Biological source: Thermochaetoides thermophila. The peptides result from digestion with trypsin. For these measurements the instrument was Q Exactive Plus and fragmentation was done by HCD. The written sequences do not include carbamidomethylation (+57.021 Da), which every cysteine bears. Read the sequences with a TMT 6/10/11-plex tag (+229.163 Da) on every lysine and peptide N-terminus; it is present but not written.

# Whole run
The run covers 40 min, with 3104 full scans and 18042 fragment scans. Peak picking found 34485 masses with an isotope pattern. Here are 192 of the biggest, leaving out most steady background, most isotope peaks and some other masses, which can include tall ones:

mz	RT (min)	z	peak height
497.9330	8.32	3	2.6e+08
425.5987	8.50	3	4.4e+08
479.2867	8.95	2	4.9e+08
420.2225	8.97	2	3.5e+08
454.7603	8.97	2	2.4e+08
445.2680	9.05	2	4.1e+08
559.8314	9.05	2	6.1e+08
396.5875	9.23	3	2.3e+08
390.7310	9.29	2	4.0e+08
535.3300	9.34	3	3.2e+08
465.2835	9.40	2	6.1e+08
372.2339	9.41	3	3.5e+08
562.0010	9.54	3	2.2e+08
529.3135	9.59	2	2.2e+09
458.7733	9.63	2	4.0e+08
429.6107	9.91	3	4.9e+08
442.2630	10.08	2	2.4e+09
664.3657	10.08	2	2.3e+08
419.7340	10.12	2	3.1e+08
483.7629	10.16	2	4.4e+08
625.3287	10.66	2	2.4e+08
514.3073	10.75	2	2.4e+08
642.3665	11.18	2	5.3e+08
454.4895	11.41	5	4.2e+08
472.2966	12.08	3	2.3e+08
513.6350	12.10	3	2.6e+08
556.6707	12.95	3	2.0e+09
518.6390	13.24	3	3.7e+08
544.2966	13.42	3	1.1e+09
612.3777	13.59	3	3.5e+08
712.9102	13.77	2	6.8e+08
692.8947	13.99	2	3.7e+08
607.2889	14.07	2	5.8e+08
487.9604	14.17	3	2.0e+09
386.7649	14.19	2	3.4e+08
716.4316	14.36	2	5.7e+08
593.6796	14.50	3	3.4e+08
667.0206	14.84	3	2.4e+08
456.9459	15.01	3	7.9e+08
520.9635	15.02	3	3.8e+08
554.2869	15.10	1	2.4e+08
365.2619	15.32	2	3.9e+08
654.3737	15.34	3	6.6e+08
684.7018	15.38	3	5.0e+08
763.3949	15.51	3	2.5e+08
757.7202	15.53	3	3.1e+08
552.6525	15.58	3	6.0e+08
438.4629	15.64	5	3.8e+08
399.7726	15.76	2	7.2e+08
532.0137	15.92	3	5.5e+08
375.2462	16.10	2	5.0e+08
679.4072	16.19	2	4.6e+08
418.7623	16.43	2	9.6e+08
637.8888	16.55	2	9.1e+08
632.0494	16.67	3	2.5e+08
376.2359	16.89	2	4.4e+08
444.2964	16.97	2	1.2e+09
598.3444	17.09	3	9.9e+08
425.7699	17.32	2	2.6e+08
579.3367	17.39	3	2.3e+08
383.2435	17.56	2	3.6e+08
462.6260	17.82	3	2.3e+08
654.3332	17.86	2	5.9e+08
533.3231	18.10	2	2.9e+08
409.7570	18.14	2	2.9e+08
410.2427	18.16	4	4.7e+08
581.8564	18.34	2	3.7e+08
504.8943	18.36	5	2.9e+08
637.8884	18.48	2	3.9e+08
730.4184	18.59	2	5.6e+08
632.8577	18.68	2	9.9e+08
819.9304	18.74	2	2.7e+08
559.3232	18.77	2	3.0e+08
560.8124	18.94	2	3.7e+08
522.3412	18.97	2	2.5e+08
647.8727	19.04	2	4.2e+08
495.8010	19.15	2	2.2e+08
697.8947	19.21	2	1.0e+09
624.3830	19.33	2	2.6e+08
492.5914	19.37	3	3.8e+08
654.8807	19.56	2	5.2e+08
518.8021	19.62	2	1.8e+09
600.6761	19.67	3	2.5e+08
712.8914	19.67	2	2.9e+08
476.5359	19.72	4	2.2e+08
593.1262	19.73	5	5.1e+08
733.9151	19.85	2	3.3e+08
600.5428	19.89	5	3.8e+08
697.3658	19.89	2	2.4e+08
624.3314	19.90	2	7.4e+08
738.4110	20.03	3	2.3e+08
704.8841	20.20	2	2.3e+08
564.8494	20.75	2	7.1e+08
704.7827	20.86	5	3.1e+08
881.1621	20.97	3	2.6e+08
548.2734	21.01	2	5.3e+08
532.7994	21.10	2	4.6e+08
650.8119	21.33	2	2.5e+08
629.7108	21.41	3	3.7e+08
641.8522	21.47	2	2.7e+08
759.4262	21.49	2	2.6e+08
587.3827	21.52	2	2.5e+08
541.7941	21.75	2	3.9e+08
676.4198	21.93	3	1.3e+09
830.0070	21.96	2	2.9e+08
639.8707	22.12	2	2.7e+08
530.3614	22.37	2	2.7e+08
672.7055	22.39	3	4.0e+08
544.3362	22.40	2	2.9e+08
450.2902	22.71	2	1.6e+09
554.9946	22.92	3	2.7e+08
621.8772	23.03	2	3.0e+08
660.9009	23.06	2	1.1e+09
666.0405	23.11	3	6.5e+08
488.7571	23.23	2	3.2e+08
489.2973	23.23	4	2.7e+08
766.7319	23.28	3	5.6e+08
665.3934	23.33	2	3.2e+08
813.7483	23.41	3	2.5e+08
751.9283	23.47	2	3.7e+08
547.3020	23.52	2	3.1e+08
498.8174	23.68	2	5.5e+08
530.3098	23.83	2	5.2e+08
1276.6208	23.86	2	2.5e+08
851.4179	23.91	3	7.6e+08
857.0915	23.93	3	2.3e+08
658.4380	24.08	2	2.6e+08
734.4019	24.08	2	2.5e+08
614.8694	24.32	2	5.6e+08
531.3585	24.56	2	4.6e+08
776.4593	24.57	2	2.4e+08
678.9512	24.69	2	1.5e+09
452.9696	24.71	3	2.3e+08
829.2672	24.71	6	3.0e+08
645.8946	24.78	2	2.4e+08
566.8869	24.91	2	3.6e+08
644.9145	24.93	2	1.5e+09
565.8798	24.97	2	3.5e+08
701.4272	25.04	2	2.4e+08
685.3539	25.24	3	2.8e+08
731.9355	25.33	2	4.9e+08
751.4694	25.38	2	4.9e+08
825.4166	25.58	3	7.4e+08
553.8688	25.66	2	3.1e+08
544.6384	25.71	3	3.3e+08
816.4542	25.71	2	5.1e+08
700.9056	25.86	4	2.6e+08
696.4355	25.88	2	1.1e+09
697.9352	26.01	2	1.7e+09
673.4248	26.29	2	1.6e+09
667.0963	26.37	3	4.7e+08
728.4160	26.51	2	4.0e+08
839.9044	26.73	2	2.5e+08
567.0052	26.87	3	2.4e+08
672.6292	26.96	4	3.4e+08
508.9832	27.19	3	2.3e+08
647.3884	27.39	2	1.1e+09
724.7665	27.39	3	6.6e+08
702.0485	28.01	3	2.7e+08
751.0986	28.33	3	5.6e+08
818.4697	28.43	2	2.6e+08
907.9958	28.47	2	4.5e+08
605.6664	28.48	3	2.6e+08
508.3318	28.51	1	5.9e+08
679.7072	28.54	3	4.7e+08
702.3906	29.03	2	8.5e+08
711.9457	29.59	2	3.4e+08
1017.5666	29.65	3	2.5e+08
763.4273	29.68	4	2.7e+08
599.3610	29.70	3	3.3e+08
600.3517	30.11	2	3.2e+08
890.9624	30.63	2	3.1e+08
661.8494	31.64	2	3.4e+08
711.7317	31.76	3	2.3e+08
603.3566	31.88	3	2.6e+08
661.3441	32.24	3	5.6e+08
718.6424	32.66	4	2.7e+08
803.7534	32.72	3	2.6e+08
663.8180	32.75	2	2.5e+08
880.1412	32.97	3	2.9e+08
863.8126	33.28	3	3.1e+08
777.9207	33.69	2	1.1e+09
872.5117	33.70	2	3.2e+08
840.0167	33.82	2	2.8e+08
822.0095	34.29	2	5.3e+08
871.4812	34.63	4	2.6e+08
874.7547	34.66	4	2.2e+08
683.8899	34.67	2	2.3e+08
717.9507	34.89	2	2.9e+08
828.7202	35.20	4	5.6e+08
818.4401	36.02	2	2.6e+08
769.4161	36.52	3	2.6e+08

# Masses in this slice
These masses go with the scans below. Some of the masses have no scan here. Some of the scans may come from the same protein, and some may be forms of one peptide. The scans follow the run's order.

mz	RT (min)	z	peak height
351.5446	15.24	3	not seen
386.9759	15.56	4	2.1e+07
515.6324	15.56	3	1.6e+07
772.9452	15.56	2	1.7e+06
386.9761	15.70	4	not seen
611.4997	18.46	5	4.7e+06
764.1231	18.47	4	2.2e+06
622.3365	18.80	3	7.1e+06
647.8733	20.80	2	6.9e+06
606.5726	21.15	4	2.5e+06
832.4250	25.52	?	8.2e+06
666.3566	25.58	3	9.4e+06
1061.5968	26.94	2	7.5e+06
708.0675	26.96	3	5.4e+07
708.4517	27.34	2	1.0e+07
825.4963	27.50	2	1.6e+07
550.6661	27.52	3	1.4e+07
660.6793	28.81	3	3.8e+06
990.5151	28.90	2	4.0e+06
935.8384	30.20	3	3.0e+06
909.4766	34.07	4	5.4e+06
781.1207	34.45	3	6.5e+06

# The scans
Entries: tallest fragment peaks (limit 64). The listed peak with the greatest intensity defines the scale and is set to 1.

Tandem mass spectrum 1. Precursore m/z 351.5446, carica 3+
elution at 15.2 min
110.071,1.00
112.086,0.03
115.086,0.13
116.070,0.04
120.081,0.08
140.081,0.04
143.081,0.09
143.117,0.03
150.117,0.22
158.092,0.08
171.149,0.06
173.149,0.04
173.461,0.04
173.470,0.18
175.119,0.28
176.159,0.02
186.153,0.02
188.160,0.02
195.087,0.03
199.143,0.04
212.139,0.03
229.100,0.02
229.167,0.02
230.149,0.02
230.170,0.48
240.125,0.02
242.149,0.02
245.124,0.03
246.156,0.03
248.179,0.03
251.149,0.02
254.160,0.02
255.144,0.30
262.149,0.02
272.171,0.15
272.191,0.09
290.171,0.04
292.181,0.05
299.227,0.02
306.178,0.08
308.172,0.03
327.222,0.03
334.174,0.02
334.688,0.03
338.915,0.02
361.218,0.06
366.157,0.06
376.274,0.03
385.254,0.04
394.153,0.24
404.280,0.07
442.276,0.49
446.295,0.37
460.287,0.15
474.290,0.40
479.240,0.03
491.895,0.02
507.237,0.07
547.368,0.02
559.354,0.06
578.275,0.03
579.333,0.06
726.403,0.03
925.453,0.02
Potential peptides: {"PFHGLPR": "secure, 99%"}
Source protein: Protein HIR (CTHT_0040880, G0SA37, Chaetomium thermophilum)
Explained peaks:
175.12 → y1
272.17 → y2
385.25 → y3
442.28 → y4
579.33 → y5
290.17 → y5++
726.40 → y6
327.22 → b1
474.29 → b2
306.18 → b3++
334.69 → b4++
158.09 → y1-NH3
254.16 → y2-H2O
255.14 → y2-NH3
299.23 → a1
446.30 → a2
195.09 → HG internal
308.17 → HGL internal
110.07 → immonium H
112.09 → immonium R-NH3
120.08 → immonium F
230.17 → whole tag

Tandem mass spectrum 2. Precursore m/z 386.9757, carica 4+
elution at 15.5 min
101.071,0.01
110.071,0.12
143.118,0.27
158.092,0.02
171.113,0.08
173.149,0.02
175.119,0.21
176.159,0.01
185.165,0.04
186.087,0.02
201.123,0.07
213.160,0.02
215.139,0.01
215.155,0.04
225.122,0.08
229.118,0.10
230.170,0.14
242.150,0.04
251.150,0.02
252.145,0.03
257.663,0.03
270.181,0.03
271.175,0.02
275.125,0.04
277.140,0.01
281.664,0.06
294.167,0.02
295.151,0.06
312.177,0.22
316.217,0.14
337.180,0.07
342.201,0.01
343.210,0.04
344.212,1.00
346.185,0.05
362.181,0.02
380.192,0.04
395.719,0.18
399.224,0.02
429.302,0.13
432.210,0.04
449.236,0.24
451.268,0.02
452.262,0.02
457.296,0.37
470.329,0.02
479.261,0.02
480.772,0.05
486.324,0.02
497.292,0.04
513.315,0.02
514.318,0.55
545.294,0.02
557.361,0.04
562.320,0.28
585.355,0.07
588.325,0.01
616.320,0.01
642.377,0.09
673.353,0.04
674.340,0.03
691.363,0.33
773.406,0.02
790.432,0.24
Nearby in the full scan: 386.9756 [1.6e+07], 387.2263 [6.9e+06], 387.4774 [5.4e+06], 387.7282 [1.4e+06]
Potential peptides: {"NLGAGIVELHHR": "secure, 99%"}
Source protein: Long-chain fatty acid CoA ligase-like protein (CTHT_0008560, G0S032, Chaetomium thermophilum)
Explained peaks:
175.12 → y1
312.18 → y2
449.24 → y3
225.12 → y3++
562.32 → y4
281.66 → y4++
691.36 → y5
346.19 → y5++
790.43 → y6
395.72 → y6++
452.26 → y7++
480.77 → y8++
344.21 → b1
457.30 → b2
514.32 → b3
585.36 → b4
642.38 → b5
158.09 → y1-NH3
294.17 → y2-H2O
295.15 → y2-NH3
432.21 → y3-NH3
545.29 → y4-NH3
673.35 → y5-H2O
674.34 → y5-NH3
337.18 → y5-H2O++
773.41 → y6-NH3
497.29 → b3-NH3
316.22 → a1
429.30 → a2
486.32 → a3
557.36 → a4
143.12 → LG-CO internal
171.11 → LG internal
185.17 → IV-CO internal
186.09 → GAG internal
201.12 → VE-CO internal
213.16 → IV internal
229.12 → VE internal
242.15 → LGA internal
251.15 → LH internal
270.18 → GIV internal
275.13 → HH internal
342.20 → IVE internal
362.18 → ELH-H2O internal
380.19 → ELH internal
399.22 → GIVE internal
479.26 → VELH internal
110.07 → immonium H
230.17 → whole tag

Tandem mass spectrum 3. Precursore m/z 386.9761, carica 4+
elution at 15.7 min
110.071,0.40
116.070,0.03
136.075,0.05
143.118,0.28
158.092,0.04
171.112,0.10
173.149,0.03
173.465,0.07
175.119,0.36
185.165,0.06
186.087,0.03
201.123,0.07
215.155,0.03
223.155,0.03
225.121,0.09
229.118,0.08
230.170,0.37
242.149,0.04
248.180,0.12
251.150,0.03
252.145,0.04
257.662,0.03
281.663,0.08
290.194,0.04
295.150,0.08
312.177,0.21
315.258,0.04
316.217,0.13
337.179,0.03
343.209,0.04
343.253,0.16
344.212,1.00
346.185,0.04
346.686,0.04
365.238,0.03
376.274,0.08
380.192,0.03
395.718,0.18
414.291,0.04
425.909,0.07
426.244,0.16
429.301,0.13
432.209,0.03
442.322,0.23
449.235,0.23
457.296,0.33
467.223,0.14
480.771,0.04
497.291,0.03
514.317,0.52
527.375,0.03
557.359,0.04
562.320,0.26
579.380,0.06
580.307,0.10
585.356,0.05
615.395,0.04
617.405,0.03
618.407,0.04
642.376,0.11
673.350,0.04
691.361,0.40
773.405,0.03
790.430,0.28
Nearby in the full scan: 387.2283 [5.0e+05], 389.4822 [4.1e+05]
The same precursor as scan 2 and at about the same time. Recurring here: scan 2's y3++, y4, y4++, y5, y5++, y6, y6++ and y8++.
Potential peptides: {"NLGAGIVELHHR": "secure, 99%"}
Source protein: Long-chain fatty acid CoA ligase-like protein (CTHT_0008560, G0S032, Chaetomium thermophilum)
Explained peaks:
175.12 → y1
312.18 → y2
449.24 → y3
225.12 → y3++
562.32 → y4
281.66 → y4++
691.36 → y5
346.19 → y5++
790.43 → y6
395.72 → y6++
480.77 → y8++
344.21 → b1
457.30 → b2
514.32 → b3
585.36 → b4
642.38 → b5
158.09 → y1-NH3
295.15 → y2-NH3
432.21 → y3-NH3
673.35 → y5-H2O
337.18 → y5-H2O++
773.41 → y6-NH3
497.29 → b3-NH3
316.22 → a1
429.30 → a2
557.36 → a4
143.12 → LG-CO internal
171.11 → LG internal
186.09 → GAG internal
201.12 → VE-CO internal
223.16 → LH-CO internal
229.12 → VE internal
242.15 → LGA internal
251.15 → LH internal
380.19 → ELH internal
110.07 → immonium H
230.17 → whole tag

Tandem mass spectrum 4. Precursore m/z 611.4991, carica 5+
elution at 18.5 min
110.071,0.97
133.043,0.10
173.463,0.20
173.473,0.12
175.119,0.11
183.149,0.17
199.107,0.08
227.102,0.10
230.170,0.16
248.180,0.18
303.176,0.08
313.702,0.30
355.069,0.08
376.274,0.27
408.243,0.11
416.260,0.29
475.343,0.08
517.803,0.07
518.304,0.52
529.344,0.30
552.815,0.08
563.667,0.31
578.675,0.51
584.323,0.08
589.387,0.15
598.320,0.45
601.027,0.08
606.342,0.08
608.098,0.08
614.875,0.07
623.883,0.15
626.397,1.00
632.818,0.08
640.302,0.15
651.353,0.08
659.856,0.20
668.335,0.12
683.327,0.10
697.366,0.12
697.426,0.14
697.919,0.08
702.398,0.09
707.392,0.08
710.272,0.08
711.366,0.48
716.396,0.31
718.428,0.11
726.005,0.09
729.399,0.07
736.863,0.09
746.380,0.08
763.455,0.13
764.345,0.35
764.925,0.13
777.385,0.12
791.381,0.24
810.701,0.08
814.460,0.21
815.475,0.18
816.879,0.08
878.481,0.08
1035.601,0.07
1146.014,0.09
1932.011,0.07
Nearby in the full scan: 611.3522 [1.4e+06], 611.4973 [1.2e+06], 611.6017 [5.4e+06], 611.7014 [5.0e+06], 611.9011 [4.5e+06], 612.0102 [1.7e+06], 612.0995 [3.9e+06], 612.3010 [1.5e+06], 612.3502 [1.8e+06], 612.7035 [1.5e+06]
Potential peptides: {"KWFDCPECHAEQEDHPLLQR": "secure, 99%"}
Source protein: CHY-type domain-containing protein (CTHT_0069860, G0SHF7, Chaetomium thermophilum)
Explained peaks:
175.12 → y1
303.18 → y2
416.26 → y3
529.34 → y4
626.40 → y5
313.70 → y5++
763.46 → y6
878.48 → y7
632.82 → y10++
668.34 → y11++
736.86 → y12++
816.88 → y13++
1035.60 → b4
518.30 → b4++
598.32 → b5++
711.37 → b7++
791.38 → b8++
640.30 → b11+++
726.01 → b13+++
1146.01 → b14++
764.35 → b14+++
608.10 → precursor-NH3^5
199.11 → PE-CO internal
227.10 → PE internal
110.07 → immonium H
133.04 → immonium C(cam)
230.17 → whole tag

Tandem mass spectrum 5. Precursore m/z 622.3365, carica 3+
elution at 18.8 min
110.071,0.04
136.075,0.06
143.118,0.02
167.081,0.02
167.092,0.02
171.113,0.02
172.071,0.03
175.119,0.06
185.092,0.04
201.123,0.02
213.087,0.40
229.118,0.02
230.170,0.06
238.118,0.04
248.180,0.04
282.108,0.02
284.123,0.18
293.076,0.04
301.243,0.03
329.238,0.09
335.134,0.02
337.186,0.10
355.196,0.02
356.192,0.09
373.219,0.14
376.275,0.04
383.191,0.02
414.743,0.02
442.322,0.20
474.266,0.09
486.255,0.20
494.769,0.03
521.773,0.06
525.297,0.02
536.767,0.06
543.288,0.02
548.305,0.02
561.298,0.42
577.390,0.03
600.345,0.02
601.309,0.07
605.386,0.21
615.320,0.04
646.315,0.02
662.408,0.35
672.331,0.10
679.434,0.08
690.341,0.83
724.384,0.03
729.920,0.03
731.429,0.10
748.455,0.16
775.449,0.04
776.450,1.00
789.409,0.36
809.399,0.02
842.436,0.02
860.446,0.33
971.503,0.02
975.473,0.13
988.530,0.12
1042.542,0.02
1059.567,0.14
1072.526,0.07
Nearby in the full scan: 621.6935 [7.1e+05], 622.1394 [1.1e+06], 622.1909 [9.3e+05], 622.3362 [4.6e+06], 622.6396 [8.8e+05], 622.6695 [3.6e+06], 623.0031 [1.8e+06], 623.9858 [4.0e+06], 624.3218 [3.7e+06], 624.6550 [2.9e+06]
Potential peptides: none found

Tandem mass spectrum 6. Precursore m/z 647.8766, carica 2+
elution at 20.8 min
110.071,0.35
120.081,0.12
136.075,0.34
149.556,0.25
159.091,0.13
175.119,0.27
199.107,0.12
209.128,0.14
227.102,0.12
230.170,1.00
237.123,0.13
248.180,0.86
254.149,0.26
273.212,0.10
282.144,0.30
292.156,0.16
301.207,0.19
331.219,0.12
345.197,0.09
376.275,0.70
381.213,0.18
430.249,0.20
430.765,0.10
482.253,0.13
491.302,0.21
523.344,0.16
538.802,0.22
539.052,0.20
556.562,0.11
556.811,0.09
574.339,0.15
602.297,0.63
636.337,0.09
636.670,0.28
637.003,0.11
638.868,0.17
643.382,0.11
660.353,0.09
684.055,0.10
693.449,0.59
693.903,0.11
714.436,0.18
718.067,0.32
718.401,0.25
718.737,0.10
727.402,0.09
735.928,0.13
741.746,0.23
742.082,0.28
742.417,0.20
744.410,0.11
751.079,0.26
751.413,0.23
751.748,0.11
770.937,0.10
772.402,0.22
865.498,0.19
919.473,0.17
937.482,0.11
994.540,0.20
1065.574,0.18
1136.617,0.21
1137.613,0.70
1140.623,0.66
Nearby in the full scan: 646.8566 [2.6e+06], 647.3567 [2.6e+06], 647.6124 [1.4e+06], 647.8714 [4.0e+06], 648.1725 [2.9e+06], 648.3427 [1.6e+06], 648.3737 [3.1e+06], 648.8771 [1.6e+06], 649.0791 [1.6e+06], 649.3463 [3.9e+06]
Potential peptides: {"AEGDGLFK": "probable, 90%"}
Source protein: DENN domain-containing protein (CTHT_0008730, G0S048, Chaetomium thermophilum)
Explained peaks:
376.28 → y1
523.34 → y2
693.45 → y4
865.50 → y6
994.54 → y7
301.21 → b1
430.25 → b2
602.30 → b4
772.40 → b6
919.47 → b7
273.21 → a1
744.41 → a6
638.87 → precursor-H2O++
120.08 → immonium F
230.17 → whole tag

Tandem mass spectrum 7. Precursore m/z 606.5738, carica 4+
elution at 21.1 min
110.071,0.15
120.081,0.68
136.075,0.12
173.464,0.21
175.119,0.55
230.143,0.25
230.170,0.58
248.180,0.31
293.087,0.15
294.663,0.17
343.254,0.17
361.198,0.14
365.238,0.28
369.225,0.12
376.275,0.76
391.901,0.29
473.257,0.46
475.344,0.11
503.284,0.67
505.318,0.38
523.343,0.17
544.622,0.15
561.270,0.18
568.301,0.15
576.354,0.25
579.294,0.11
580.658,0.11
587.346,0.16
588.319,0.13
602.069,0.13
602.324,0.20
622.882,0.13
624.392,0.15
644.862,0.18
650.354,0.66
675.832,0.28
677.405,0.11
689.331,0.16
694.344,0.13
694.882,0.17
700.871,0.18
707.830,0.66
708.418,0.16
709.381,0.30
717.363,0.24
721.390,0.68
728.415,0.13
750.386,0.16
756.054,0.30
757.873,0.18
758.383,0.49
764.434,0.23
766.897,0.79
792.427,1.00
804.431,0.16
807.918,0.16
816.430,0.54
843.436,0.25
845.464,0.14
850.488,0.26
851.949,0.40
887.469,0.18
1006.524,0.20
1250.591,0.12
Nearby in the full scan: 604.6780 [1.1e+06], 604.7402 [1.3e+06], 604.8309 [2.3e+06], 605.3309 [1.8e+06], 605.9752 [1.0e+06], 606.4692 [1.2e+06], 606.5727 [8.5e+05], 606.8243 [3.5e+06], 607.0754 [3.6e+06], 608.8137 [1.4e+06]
Potential peptides: {"LCFAAVDEDKVEEAGRR": "secure, 99%"}
Source protein: Aromatic amino acid aminotransferase-like protein (CTHT_0062120, G0SE20, Chaetomium thermophilum)
Explained peaks:
175.12 → y1
230.14 → y4++
588.32 → y5
294.66 → y5++
717.36 → y6
816.43 → y7
587.35 → y8++
391.90 → y8+++
644.86 → y9++
709.38 → y10++
473.26 → y10+++
766.90 → y11++
544.62 → y12+++
851.95 → y13++
568.30 → y13+++
887.47 → y14++
694.34 → y16+++
343.25 → b1
503.28 → b2
650.35 → b3
721.39 → b4
792.43 → b5
1006.52 → b7
1250.59 → b9
804.43 → b10++
750.39 → b16+++
700.87 → y10-NH3++
758.38 → y11-NH3++
807.92 → y12-NH3++
843.44 → y13-NH3++
764.43 → a5
602.07 → precursor-H2O++++
120.08 → immonium F
230.17 → whole tag
602.32 → precursor-H2O++++ isotope

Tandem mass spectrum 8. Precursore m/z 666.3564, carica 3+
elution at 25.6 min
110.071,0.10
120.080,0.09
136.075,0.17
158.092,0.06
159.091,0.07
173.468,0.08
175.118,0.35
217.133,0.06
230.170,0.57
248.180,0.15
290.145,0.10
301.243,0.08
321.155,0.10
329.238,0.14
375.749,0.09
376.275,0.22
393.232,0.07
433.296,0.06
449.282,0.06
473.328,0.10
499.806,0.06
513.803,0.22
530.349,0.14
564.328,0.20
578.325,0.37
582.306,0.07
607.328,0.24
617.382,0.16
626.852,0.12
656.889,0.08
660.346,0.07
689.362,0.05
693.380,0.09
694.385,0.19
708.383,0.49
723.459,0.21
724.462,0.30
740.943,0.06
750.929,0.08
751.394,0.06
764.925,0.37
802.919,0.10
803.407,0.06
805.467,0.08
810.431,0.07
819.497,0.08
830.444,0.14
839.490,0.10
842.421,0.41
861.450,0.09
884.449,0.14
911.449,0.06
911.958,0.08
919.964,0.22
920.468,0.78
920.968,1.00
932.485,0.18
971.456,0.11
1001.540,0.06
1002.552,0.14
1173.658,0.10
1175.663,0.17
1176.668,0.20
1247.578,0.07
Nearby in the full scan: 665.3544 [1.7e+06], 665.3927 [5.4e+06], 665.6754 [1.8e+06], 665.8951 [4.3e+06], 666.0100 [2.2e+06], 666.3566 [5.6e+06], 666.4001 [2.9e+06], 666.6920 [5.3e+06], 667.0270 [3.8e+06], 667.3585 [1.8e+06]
Potential peptides: {"YKFEEPYLMYR": "secure, 99%"}
Source protein: tRNA ligase (CTHT_0034810, G0S6G2, Chaetomium thermophilum)
Explained peaks:
175.12 → y1
582.31 → y4
842.42 → y6
971.46 → y7
1247.58 → y9
802.92 → y10++
393.23 → b1
375.75 → b2++
449.28 → b3++
513.80 → b4++
578.33 → b5++
626.85 → b6++
708.38 → b7++
764.93 → b8++
830.44 → b9++
158.09 → y1-NH3
321.16 → y2-NH3
120.08 → immonium F
136.08 → immonium Y
230.17 → whole tag

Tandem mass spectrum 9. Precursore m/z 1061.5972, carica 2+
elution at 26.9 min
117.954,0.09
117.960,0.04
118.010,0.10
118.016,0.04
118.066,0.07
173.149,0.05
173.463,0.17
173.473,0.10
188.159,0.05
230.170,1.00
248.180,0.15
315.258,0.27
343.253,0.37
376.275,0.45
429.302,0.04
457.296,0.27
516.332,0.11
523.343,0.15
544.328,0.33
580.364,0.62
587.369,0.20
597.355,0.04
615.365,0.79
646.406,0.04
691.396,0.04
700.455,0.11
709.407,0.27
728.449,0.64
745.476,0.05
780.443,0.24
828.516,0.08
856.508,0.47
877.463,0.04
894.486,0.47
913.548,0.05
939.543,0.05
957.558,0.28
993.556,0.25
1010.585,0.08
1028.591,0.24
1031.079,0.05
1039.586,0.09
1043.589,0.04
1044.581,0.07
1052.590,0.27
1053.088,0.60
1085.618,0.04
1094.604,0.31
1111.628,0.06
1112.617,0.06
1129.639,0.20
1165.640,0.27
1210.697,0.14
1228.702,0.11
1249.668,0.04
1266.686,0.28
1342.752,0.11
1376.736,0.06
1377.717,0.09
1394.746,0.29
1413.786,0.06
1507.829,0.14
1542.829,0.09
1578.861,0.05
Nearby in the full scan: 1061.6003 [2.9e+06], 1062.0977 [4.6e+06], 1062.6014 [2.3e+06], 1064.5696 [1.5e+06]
Potential peptides: {"INSAIQTATVNAEGFK": "secure, 99%"}
Source protein: Long-chain fatty acid CoA ligase-like protein (CTHT_0008560, G0S032, Chaetomium thermophilum)
Explained peaks:
376.28 → y1
523.34 → y2
580.36 → y3
709.41 → y4
780.44 → y5
894.49 → y6
993.56 → y7
1094.60 → y8
1165.64 → y9
1266.69 → y10
1394.75 → y11
1507.83 → y12
1578.86 → y13
343.25 → b1
457.30 → b2
544.33 → b3
615.37 → b4
728.45 → b5
856.51 → b6
957.56 → b7
1028.59 → b8
1129.64 → b9
1228.70 → b10
1342.75 → b11
1413.79 → b12
1542.83 → b13
691.40 → y4-H2O
877.46 → y6-NH3
1249.67 → y10-NH3
1376.74 → y11-H2O
1377.72 → y11-NH3
597.36 → b4-H2O
939.54 → b7-H2O
1010.59 → b8-H2O
1111.63 → b9-H2O
1112.62 → b9-NH3
1210.70 → b10-H2O
315.26 → a1
429.30 → a2
516.33 → a3
587.37 → a4
700.46 → a5
828.52 → a6
1052.59 → precursor-H2O++
1053.09 → precursor-NH3++
230.17 → whole tag

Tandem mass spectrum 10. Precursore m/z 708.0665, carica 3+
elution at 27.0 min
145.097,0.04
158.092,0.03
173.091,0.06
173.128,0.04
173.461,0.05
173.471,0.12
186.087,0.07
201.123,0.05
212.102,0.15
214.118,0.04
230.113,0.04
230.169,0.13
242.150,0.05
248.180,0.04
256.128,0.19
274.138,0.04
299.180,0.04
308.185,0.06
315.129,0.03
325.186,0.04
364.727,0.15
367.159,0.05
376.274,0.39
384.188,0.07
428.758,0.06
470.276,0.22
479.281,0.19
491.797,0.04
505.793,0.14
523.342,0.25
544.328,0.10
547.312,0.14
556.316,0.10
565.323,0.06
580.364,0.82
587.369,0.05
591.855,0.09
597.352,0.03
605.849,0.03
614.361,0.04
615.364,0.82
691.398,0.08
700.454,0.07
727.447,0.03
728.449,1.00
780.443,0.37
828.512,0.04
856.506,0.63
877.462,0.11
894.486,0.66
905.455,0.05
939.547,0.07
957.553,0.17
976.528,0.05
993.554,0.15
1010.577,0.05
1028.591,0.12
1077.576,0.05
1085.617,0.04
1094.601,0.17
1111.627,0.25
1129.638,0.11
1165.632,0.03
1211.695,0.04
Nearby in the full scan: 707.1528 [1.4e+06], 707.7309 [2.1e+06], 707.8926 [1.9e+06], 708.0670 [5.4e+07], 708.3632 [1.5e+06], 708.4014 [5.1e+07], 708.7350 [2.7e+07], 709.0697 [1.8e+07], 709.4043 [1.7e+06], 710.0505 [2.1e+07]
The same neutral mass as scan 9, in a different charge state and at about the same time. Shared peaks include scan 9's y1, y2, y3, y5, y6, y7, y8 and y9.
Potential peptides: {"INSAIQTATVNAEGFK": "secure, 99%"}
Source protein: Long-chain fatty acid CoA ligase-like protein (CTHT_0008560, G0S032, Chaetomium thermophilum)
Explained peaks:
376.27 → y1
523.34 → y2
580.36 → y3
780.44 → y5
894.49 → y6
993.55 → y7
1094.60 → y8
1165.63 → y9
544.33 → b3
615.36 → b4
728.45 → b5
856.51 → b6
957.55 → b7
1028.59 → b8
1129.64 → b9
691.40 → y4-H2O
877.46 → y6-NH3
976.53 → y7-NH3
1077.58 → y8-NH3
597.35 → b4-H2O
939.55 → b7-H2O
1010.58 → b8-H2O
1111.63 → b9-H2O
587.37 → a4
700.45 → a5
828.51 → a6
145.10 → TA-CO internal
158.09 → NA-CO internal
173.09 → TA internal
173.13 → TV-CO internal
186.09 → NA internal
201.12 → TV internal
212.10 → QT-H2O internal
214.12 → VN internal
230.11 → QT internal
242.15 → IQ internal
256.13 → TAT-H2O internal
274.14 → TAT internal
315.13 → NAE internal
230.17 → whole tag

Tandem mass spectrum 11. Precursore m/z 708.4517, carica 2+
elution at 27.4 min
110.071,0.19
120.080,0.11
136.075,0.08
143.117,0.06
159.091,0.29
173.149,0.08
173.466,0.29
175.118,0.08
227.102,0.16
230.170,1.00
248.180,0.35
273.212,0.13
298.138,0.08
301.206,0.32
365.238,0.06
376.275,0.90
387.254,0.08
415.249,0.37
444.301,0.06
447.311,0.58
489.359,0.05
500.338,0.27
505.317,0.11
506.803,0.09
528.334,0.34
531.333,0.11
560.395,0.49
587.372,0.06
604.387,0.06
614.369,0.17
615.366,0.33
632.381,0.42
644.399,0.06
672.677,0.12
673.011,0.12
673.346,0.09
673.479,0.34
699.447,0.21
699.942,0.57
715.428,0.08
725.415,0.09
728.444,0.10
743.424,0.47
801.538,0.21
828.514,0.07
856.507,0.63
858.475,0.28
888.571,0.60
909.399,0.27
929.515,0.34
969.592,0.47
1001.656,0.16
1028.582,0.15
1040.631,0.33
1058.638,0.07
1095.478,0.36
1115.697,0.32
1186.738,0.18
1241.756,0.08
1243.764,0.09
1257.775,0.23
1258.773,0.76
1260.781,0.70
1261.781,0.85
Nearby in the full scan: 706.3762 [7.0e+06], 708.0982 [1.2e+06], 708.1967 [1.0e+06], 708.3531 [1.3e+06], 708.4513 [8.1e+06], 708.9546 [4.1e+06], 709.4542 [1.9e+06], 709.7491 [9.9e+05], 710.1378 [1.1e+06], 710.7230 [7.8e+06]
Potential peptides: {"ANLSQLLAK": "secure, 99%"}
Source protein: DENN domain-containing protein (CTHT_0008730, G0S048, Chaetomium thermophilum)
Explained peaks:
376.28 → y1
447.31 → y2
560.40 → y3
673.48 → y4
801.54 → y5
888.57 → y6
1001.66 → y7
1115.70 → y8
301.21 → b1
415.25 → b2
528.33 → b3
615.37 → b4
743.42 → b5
856.51 → b6
969.59 → b7
1040.63 → b8
725.42 → b5-H2O
273.21 → a1
387.25 → a2
500.34 → a3
587.37 → a4
715.43 → a5
828.51 → a6
699.45 → precursor-H2O++
699.94 → precursor-NH3++
230.17 → whole tag

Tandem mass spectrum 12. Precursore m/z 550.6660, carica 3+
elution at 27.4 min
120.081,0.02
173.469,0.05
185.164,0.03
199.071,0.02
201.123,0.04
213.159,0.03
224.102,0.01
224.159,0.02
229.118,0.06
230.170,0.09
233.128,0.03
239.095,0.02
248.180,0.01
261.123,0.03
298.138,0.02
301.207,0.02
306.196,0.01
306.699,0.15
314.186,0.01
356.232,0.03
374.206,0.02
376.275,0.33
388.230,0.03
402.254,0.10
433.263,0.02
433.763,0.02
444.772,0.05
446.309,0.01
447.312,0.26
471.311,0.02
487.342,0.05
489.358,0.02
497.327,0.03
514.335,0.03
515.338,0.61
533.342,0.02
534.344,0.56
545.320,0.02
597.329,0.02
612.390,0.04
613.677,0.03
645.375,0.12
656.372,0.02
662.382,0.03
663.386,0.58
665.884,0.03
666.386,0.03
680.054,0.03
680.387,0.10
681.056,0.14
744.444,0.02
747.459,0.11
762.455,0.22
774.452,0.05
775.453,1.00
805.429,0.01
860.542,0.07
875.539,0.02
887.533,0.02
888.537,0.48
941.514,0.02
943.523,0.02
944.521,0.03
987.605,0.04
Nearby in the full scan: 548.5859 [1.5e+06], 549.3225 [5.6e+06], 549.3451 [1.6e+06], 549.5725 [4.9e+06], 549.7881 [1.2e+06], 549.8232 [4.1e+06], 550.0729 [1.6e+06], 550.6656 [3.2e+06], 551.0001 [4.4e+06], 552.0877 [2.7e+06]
Potential peptides: {"ATIPYLVESAK": "secure, 99%"}
Source protein: 2,4-dienoyl-CoA reductase [(3E)-enoyl-CoA-producing] (CTHT_0030520, G0S3T0, Chaetomium thermophilum)
Explained peaks:
376.28 → y1
447.31 → y2
224.16 → y2++
534.34 → y3
663.39 → y4
762.46 → y5
875.54 → y6
301.21 → b1
402.25 → b2
515.34 → b3
612.39 → b4
775.45 → b5
888.54 → b6
987.61 → b7
645.38 → y4-H2O
744.44 → y5-H2O
666.39 → y10-H2O++
497.33 → b3-H2O
487.34 → a3
747.46 → a5
860.54 → a6
185.16 → LV-CO internal
201.12 → VE-CO internal
213.16 → LV internal
229.12 → VE internal
233.13 → PY-CO internal
261.12 → PY internal
374.21 → IPY internal
230.17 → whole tag

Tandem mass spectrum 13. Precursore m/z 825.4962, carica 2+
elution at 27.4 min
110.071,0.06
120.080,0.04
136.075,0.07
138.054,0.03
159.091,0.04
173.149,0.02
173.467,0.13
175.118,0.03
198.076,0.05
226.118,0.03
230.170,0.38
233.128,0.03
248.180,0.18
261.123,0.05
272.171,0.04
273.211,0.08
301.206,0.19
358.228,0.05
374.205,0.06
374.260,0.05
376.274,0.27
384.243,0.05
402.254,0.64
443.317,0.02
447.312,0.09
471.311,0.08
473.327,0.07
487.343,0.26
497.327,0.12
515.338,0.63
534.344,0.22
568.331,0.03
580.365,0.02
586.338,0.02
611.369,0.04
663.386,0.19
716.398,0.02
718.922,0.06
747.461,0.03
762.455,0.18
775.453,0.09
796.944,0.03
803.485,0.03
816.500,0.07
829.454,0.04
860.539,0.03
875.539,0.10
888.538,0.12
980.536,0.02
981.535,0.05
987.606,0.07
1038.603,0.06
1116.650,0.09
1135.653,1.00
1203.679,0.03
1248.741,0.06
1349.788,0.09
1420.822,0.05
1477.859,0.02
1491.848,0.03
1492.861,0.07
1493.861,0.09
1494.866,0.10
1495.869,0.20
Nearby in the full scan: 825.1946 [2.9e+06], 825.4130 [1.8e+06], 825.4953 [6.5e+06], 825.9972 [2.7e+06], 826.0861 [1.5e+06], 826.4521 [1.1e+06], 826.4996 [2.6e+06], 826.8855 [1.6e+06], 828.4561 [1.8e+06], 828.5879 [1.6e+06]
Same neutral mass as scan 12, at another charge and at about the same time. Recurring here: scan 12's b6, b7, y1, y2, y3, y4, y5 and y6.
Potential peptides: {"ATIPYLVESAK": "secure, 99%"}
Source protein: 2,4-dienoyl-CoA reductase [(3E)-enoyl-CoA-producing] (CTHT_0030520, G0S3T0, Chaetomium thermophilum)
Explained peaks:
376.27 → y1
447.31 → y2
534.34 → y3
663.39 → y4
762.46 → y5
875.54 → y6
1038.60 → y7
1135.65 → y8
568.33 → y8++
1248.74 → y9
1349.79 → y10
301.21 → b1
402.25 → b2
515.34 → b3
775.45 → b5
888.54 → b6
987.61 → b7
1116.65 → b8
1203.68 → b9
384.24 → b2-H2O
497.33 → b3-H2O
273.21 → a1
374.26 → a2
487.34 → a3
747.46 → a5
860.54 → a6
233.13 → PY-CO internal
261.12 → PY internal
374.21 → IPY internal
136.08 → immonium Y
230.17 → whole tag

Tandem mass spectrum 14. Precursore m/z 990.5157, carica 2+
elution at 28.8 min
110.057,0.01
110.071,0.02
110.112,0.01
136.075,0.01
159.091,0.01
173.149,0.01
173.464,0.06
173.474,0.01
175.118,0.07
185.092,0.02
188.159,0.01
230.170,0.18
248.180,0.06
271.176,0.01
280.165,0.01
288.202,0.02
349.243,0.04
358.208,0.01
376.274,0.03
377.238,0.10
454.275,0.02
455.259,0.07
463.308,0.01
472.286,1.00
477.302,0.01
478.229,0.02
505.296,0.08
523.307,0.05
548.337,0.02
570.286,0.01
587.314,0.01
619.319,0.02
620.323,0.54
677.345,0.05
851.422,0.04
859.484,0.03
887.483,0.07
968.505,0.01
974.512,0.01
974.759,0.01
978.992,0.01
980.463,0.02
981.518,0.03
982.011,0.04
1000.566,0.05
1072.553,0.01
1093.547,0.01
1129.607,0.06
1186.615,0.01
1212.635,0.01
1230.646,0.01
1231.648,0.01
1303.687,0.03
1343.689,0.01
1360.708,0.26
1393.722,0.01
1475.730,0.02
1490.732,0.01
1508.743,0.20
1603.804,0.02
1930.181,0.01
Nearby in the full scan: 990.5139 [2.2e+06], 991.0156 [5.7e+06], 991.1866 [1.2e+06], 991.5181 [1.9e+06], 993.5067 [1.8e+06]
Potential peptides: {"FQN[Deamidated]GPLLETYDPSIR": "secure, 99%"}
Source protein: Long-chain fatty acid CoA ligase-like protein (CTHT_0008560, G0S032, Chaetomium thermophilum)
Explained peaks:
175.12 → y1
288.20 → y2
472.29 → y4
587.31 → y5
851.42 → y7
980.46 → y8
1093.55 → y9
1303.69 → y11
1360.71 → y12
1475.73 → y13
1603.80 → y14
377.24 → b1
505.30 → b2
620.32 → b3
677.35 → b4
887.48 → b6
1000.57 → b7
1129.61 → b8
1230.65 → b9
1393.72 → b10
1508.74 → b11
271.18 → y2-NH3
358.21 → y3-NH3
454.28 → y4-H2O
455.26 → y4-NH3
570.29 → y5-NH3
1343.69 → y12-NH3
1212.64 → b9-H2O
1490.73 → b11-H2O
349.24 → a1
477.30 → a2
859.48 → a6
981.52 → precursor-H2O++
982.01 → precursor-NH3++
185.09 → PS internal
136.08 → immonium Y
230.17 → whole tag
1231.65 → b9 isotope

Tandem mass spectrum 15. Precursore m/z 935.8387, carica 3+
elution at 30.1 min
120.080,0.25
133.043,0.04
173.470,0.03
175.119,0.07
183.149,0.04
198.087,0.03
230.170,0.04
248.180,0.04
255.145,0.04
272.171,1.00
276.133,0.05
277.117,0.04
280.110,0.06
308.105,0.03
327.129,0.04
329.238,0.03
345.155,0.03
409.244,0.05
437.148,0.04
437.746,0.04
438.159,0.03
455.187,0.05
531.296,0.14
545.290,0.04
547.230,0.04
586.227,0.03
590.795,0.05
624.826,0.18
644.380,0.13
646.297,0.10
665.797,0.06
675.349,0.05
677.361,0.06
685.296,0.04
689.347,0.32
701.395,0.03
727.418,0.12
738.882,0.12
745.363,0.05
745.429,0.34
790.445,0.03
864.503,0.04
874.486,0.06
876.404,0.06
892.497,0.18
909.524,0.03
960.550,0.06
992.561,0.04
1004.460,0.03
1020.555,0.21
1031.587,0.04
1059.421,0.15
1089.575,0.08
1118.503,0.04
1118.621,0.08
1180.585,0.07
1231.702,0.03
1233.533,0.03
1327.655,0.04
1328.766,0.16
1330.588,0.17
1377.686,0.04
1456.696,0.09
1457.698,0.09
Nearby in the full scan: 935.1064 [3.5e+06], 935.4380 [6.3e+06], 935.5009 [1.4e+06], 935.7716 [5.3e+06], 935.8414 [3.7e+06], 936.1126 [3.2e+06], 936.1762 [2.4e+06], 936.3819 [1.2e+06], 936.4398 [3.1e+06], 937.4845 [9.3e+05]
Potential peptides: {"KDDSSAADEVPISAGIIPYLER with an M+1 precursor": "secure, 99%"}
Source protein: Protein HIR (CTHT_0040880, G0SA37, Chaetomium thermophilum)
Explained peaks:
175.12 → y1
677.36 → y5
790.45 → y6
960.55 → y8
1031.59 → y9
1118.62 → y10
1231.70 → y11
1328.77 → y12
409.24 → b3++
624.83 → b8++
1377.69 → b9
689.35 → b9++
738.88 → b10++
230.17 → whole tag

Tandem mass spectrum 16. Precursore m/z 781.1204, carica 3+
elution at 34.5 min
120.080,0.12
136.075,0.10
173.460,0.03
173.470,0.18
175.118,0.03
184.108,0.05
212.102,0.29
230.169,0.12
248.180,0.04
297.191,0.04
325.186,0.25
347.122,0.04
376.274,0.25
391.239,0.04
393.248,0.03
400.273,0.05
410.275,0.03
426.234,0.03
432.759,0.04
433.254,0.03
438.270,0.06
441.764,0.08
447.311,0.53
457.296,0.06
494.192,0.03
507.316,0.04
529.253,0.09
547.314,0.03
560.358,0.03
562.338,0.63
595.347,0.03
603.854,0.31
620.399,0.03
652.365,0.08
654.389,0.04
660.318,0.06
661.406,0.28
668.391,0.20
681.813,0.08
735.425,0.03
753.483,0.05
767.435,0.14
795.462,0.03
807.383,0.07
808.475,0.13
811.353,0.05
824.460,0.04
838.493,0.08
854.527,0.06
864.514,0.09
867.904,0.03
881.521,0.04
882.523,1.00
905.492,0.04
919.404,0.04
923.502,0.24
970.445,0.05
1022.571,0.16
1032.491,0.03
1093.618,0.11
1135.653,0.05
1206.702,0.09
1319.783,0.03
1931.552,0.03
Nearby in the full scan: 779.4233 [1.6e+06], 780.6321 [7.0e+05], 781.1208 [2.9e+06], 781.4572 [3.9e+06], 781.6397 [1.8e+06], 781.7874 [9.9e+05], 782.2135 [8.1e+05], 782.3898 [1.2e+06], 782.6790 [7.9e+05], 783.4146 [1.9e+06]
Potential peptides: {"GLGPNLTPNLLVDFVN[Deamidated]AK": "secure, 99%"}
Source protein: Dolichyl-diphosphooligosaccharide--protein glycosyltransferase subunit WBP1 (CTHT_0008130, G0RZZ1, Chaetomium thermophilum)
Explained peaks:
376.27 → y1
447.31 → y2
562.34 → y3
661.41 → y4
808.48 → y5
923.50 → y6
1022.57 → y7
1135.65 → y8
400.27 → b2
457.30 → b3
668.39 → b5
882.52 → b7
1093.62 → b9
1206.70 → b10
1319.78 → b11
905.49 → y6-H2O
864.51 → b7-H2O
854.53 → a7
184.11 → PN-CO internal
212.10 → PN internal
325.19 → PNL internal
426.23 → PNLT internal
438.27 → PNLL internal
652.37 → PNLLVD internal
120.08 → immonium F
230.17 → whole tag

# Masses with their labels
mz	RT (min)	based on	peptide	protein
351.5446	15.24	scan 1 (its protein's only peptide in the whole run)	PFHGLPR	Protein HIR (G0SA37) (rests on one peptide)
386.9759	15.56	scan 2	NLGAGIVELHHR	Long-chain fatty acid CoA ligase-like protein (G0S032)
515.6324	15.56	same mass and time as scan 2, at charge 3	NLGAGIVELHHR	Long-chain fatty acid CoA ligase-like protein (G0S032)
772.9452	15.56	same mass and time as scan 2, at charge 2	NLGAGIVELHHR	Long-chain fatty acid CoA ligase-like protein (G0S032)
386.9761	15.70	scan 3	NLGAGIVELHHR	Long-chain fatty acid CoA ligase-like protein (G0S032)
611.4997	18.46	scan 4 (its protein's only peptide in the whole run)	KWFDCPECHAEQEDHPLLQR	CHY-type domain-containing protein (G0SHF7) (rests on one peptide)
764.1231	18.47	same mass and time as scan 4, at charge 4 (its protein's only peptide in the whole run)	KWFDCPECHAEQEDHPLLQR	CHY-type domain-containing protein (G0SHF7) (rests on one peptide)
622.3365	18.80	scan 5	unknown	-
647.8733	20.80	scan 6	AEGDGLFK	DENN domain-containing protein (G0S048)
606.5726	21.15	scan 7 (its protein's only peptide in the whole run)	LCFAAVDEDKVEEAGRR	Aromatic amino acid aminotransferase-like protein (G0SE20) (rests on one peptide)
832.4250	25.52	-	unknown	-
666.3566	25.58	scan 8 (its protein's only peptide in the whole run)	YKFEEPYLMYR	tRNA ligase (G0S6G2) (rests on one peptide)
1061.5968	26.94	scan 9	INSAIQTATVNAEGFK	Long-chain fatty acid CoA ligase-like protein (G0S032)
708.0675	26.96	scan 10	INSAIQTATVNAEGFK	Long-chain fatty acid CoA ligase-like protein (G0S032)
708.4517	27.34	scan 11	ANLSQLLAK	DENN domain-containing protein (G0S048)
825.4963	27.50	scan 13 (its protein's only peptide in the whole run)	ATIPYLVESAK	2,4-dienoyl-CoA reductase [(3E)-enoyl-CoA-producing] (G0S3T0) (rests on one peptide)
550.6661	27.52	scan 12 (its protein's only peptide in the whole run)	ATIPYLVESAK	2,4-dienoyl-CoA reductase [(3E)-enoyl-CoA-producing] (G0S3T0) (rests on one peptide)
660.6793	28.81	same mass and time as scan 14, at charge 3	FQN[Deamidated]GPLLETYDPSIR	Long-chain fatty acid CoA ligase-like protein (G0S032)
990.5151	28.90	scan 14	FQN[Deamidated]GPLLETYDPSIR	Long-chain fatty acid CoA ligase-like protein (G0S032)
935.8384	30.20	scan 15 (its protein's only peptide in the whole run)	KDDSSAADEVPISAGIIPYLER with an M+1 precursor	Protein HIR (G0SA37) (rests on one peptide)
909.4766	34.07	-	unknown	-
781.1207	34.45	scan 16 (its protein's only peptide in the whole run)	GLGPNLTPNLLVDFVN[Deamidated]AK	Dolichyl-diphosphooligosaccharide--protein glycosyltransferase subunit WBP1 (G0RZZ1) (rests on one peptide)

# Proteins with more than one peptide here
- Scans 1 and 15: 2 peptides of Protein HIR (CTHT_0040880, G0SA37, Chaetomium thermophilum). These scans cover residues 548-554 and 873-894 of its 1055 residues.
- Scans 2, 3, 9, 10 and 14: 3 peptides of Long-chain fatty acid CoA ligase-like protein (CTHT_0008560, G0S032, Chaetomium thermophilum). These scans cover residues 46-60, 109-120 and 356-371 of its 706 residues.
- Scans 6 and 11: 2 peptides of DENN domain-containing protein (CTHT_0008730, G0S048, Chaetomium thermophilum). These scans cover residues 373-381 and 899-906 of its 1156 residues.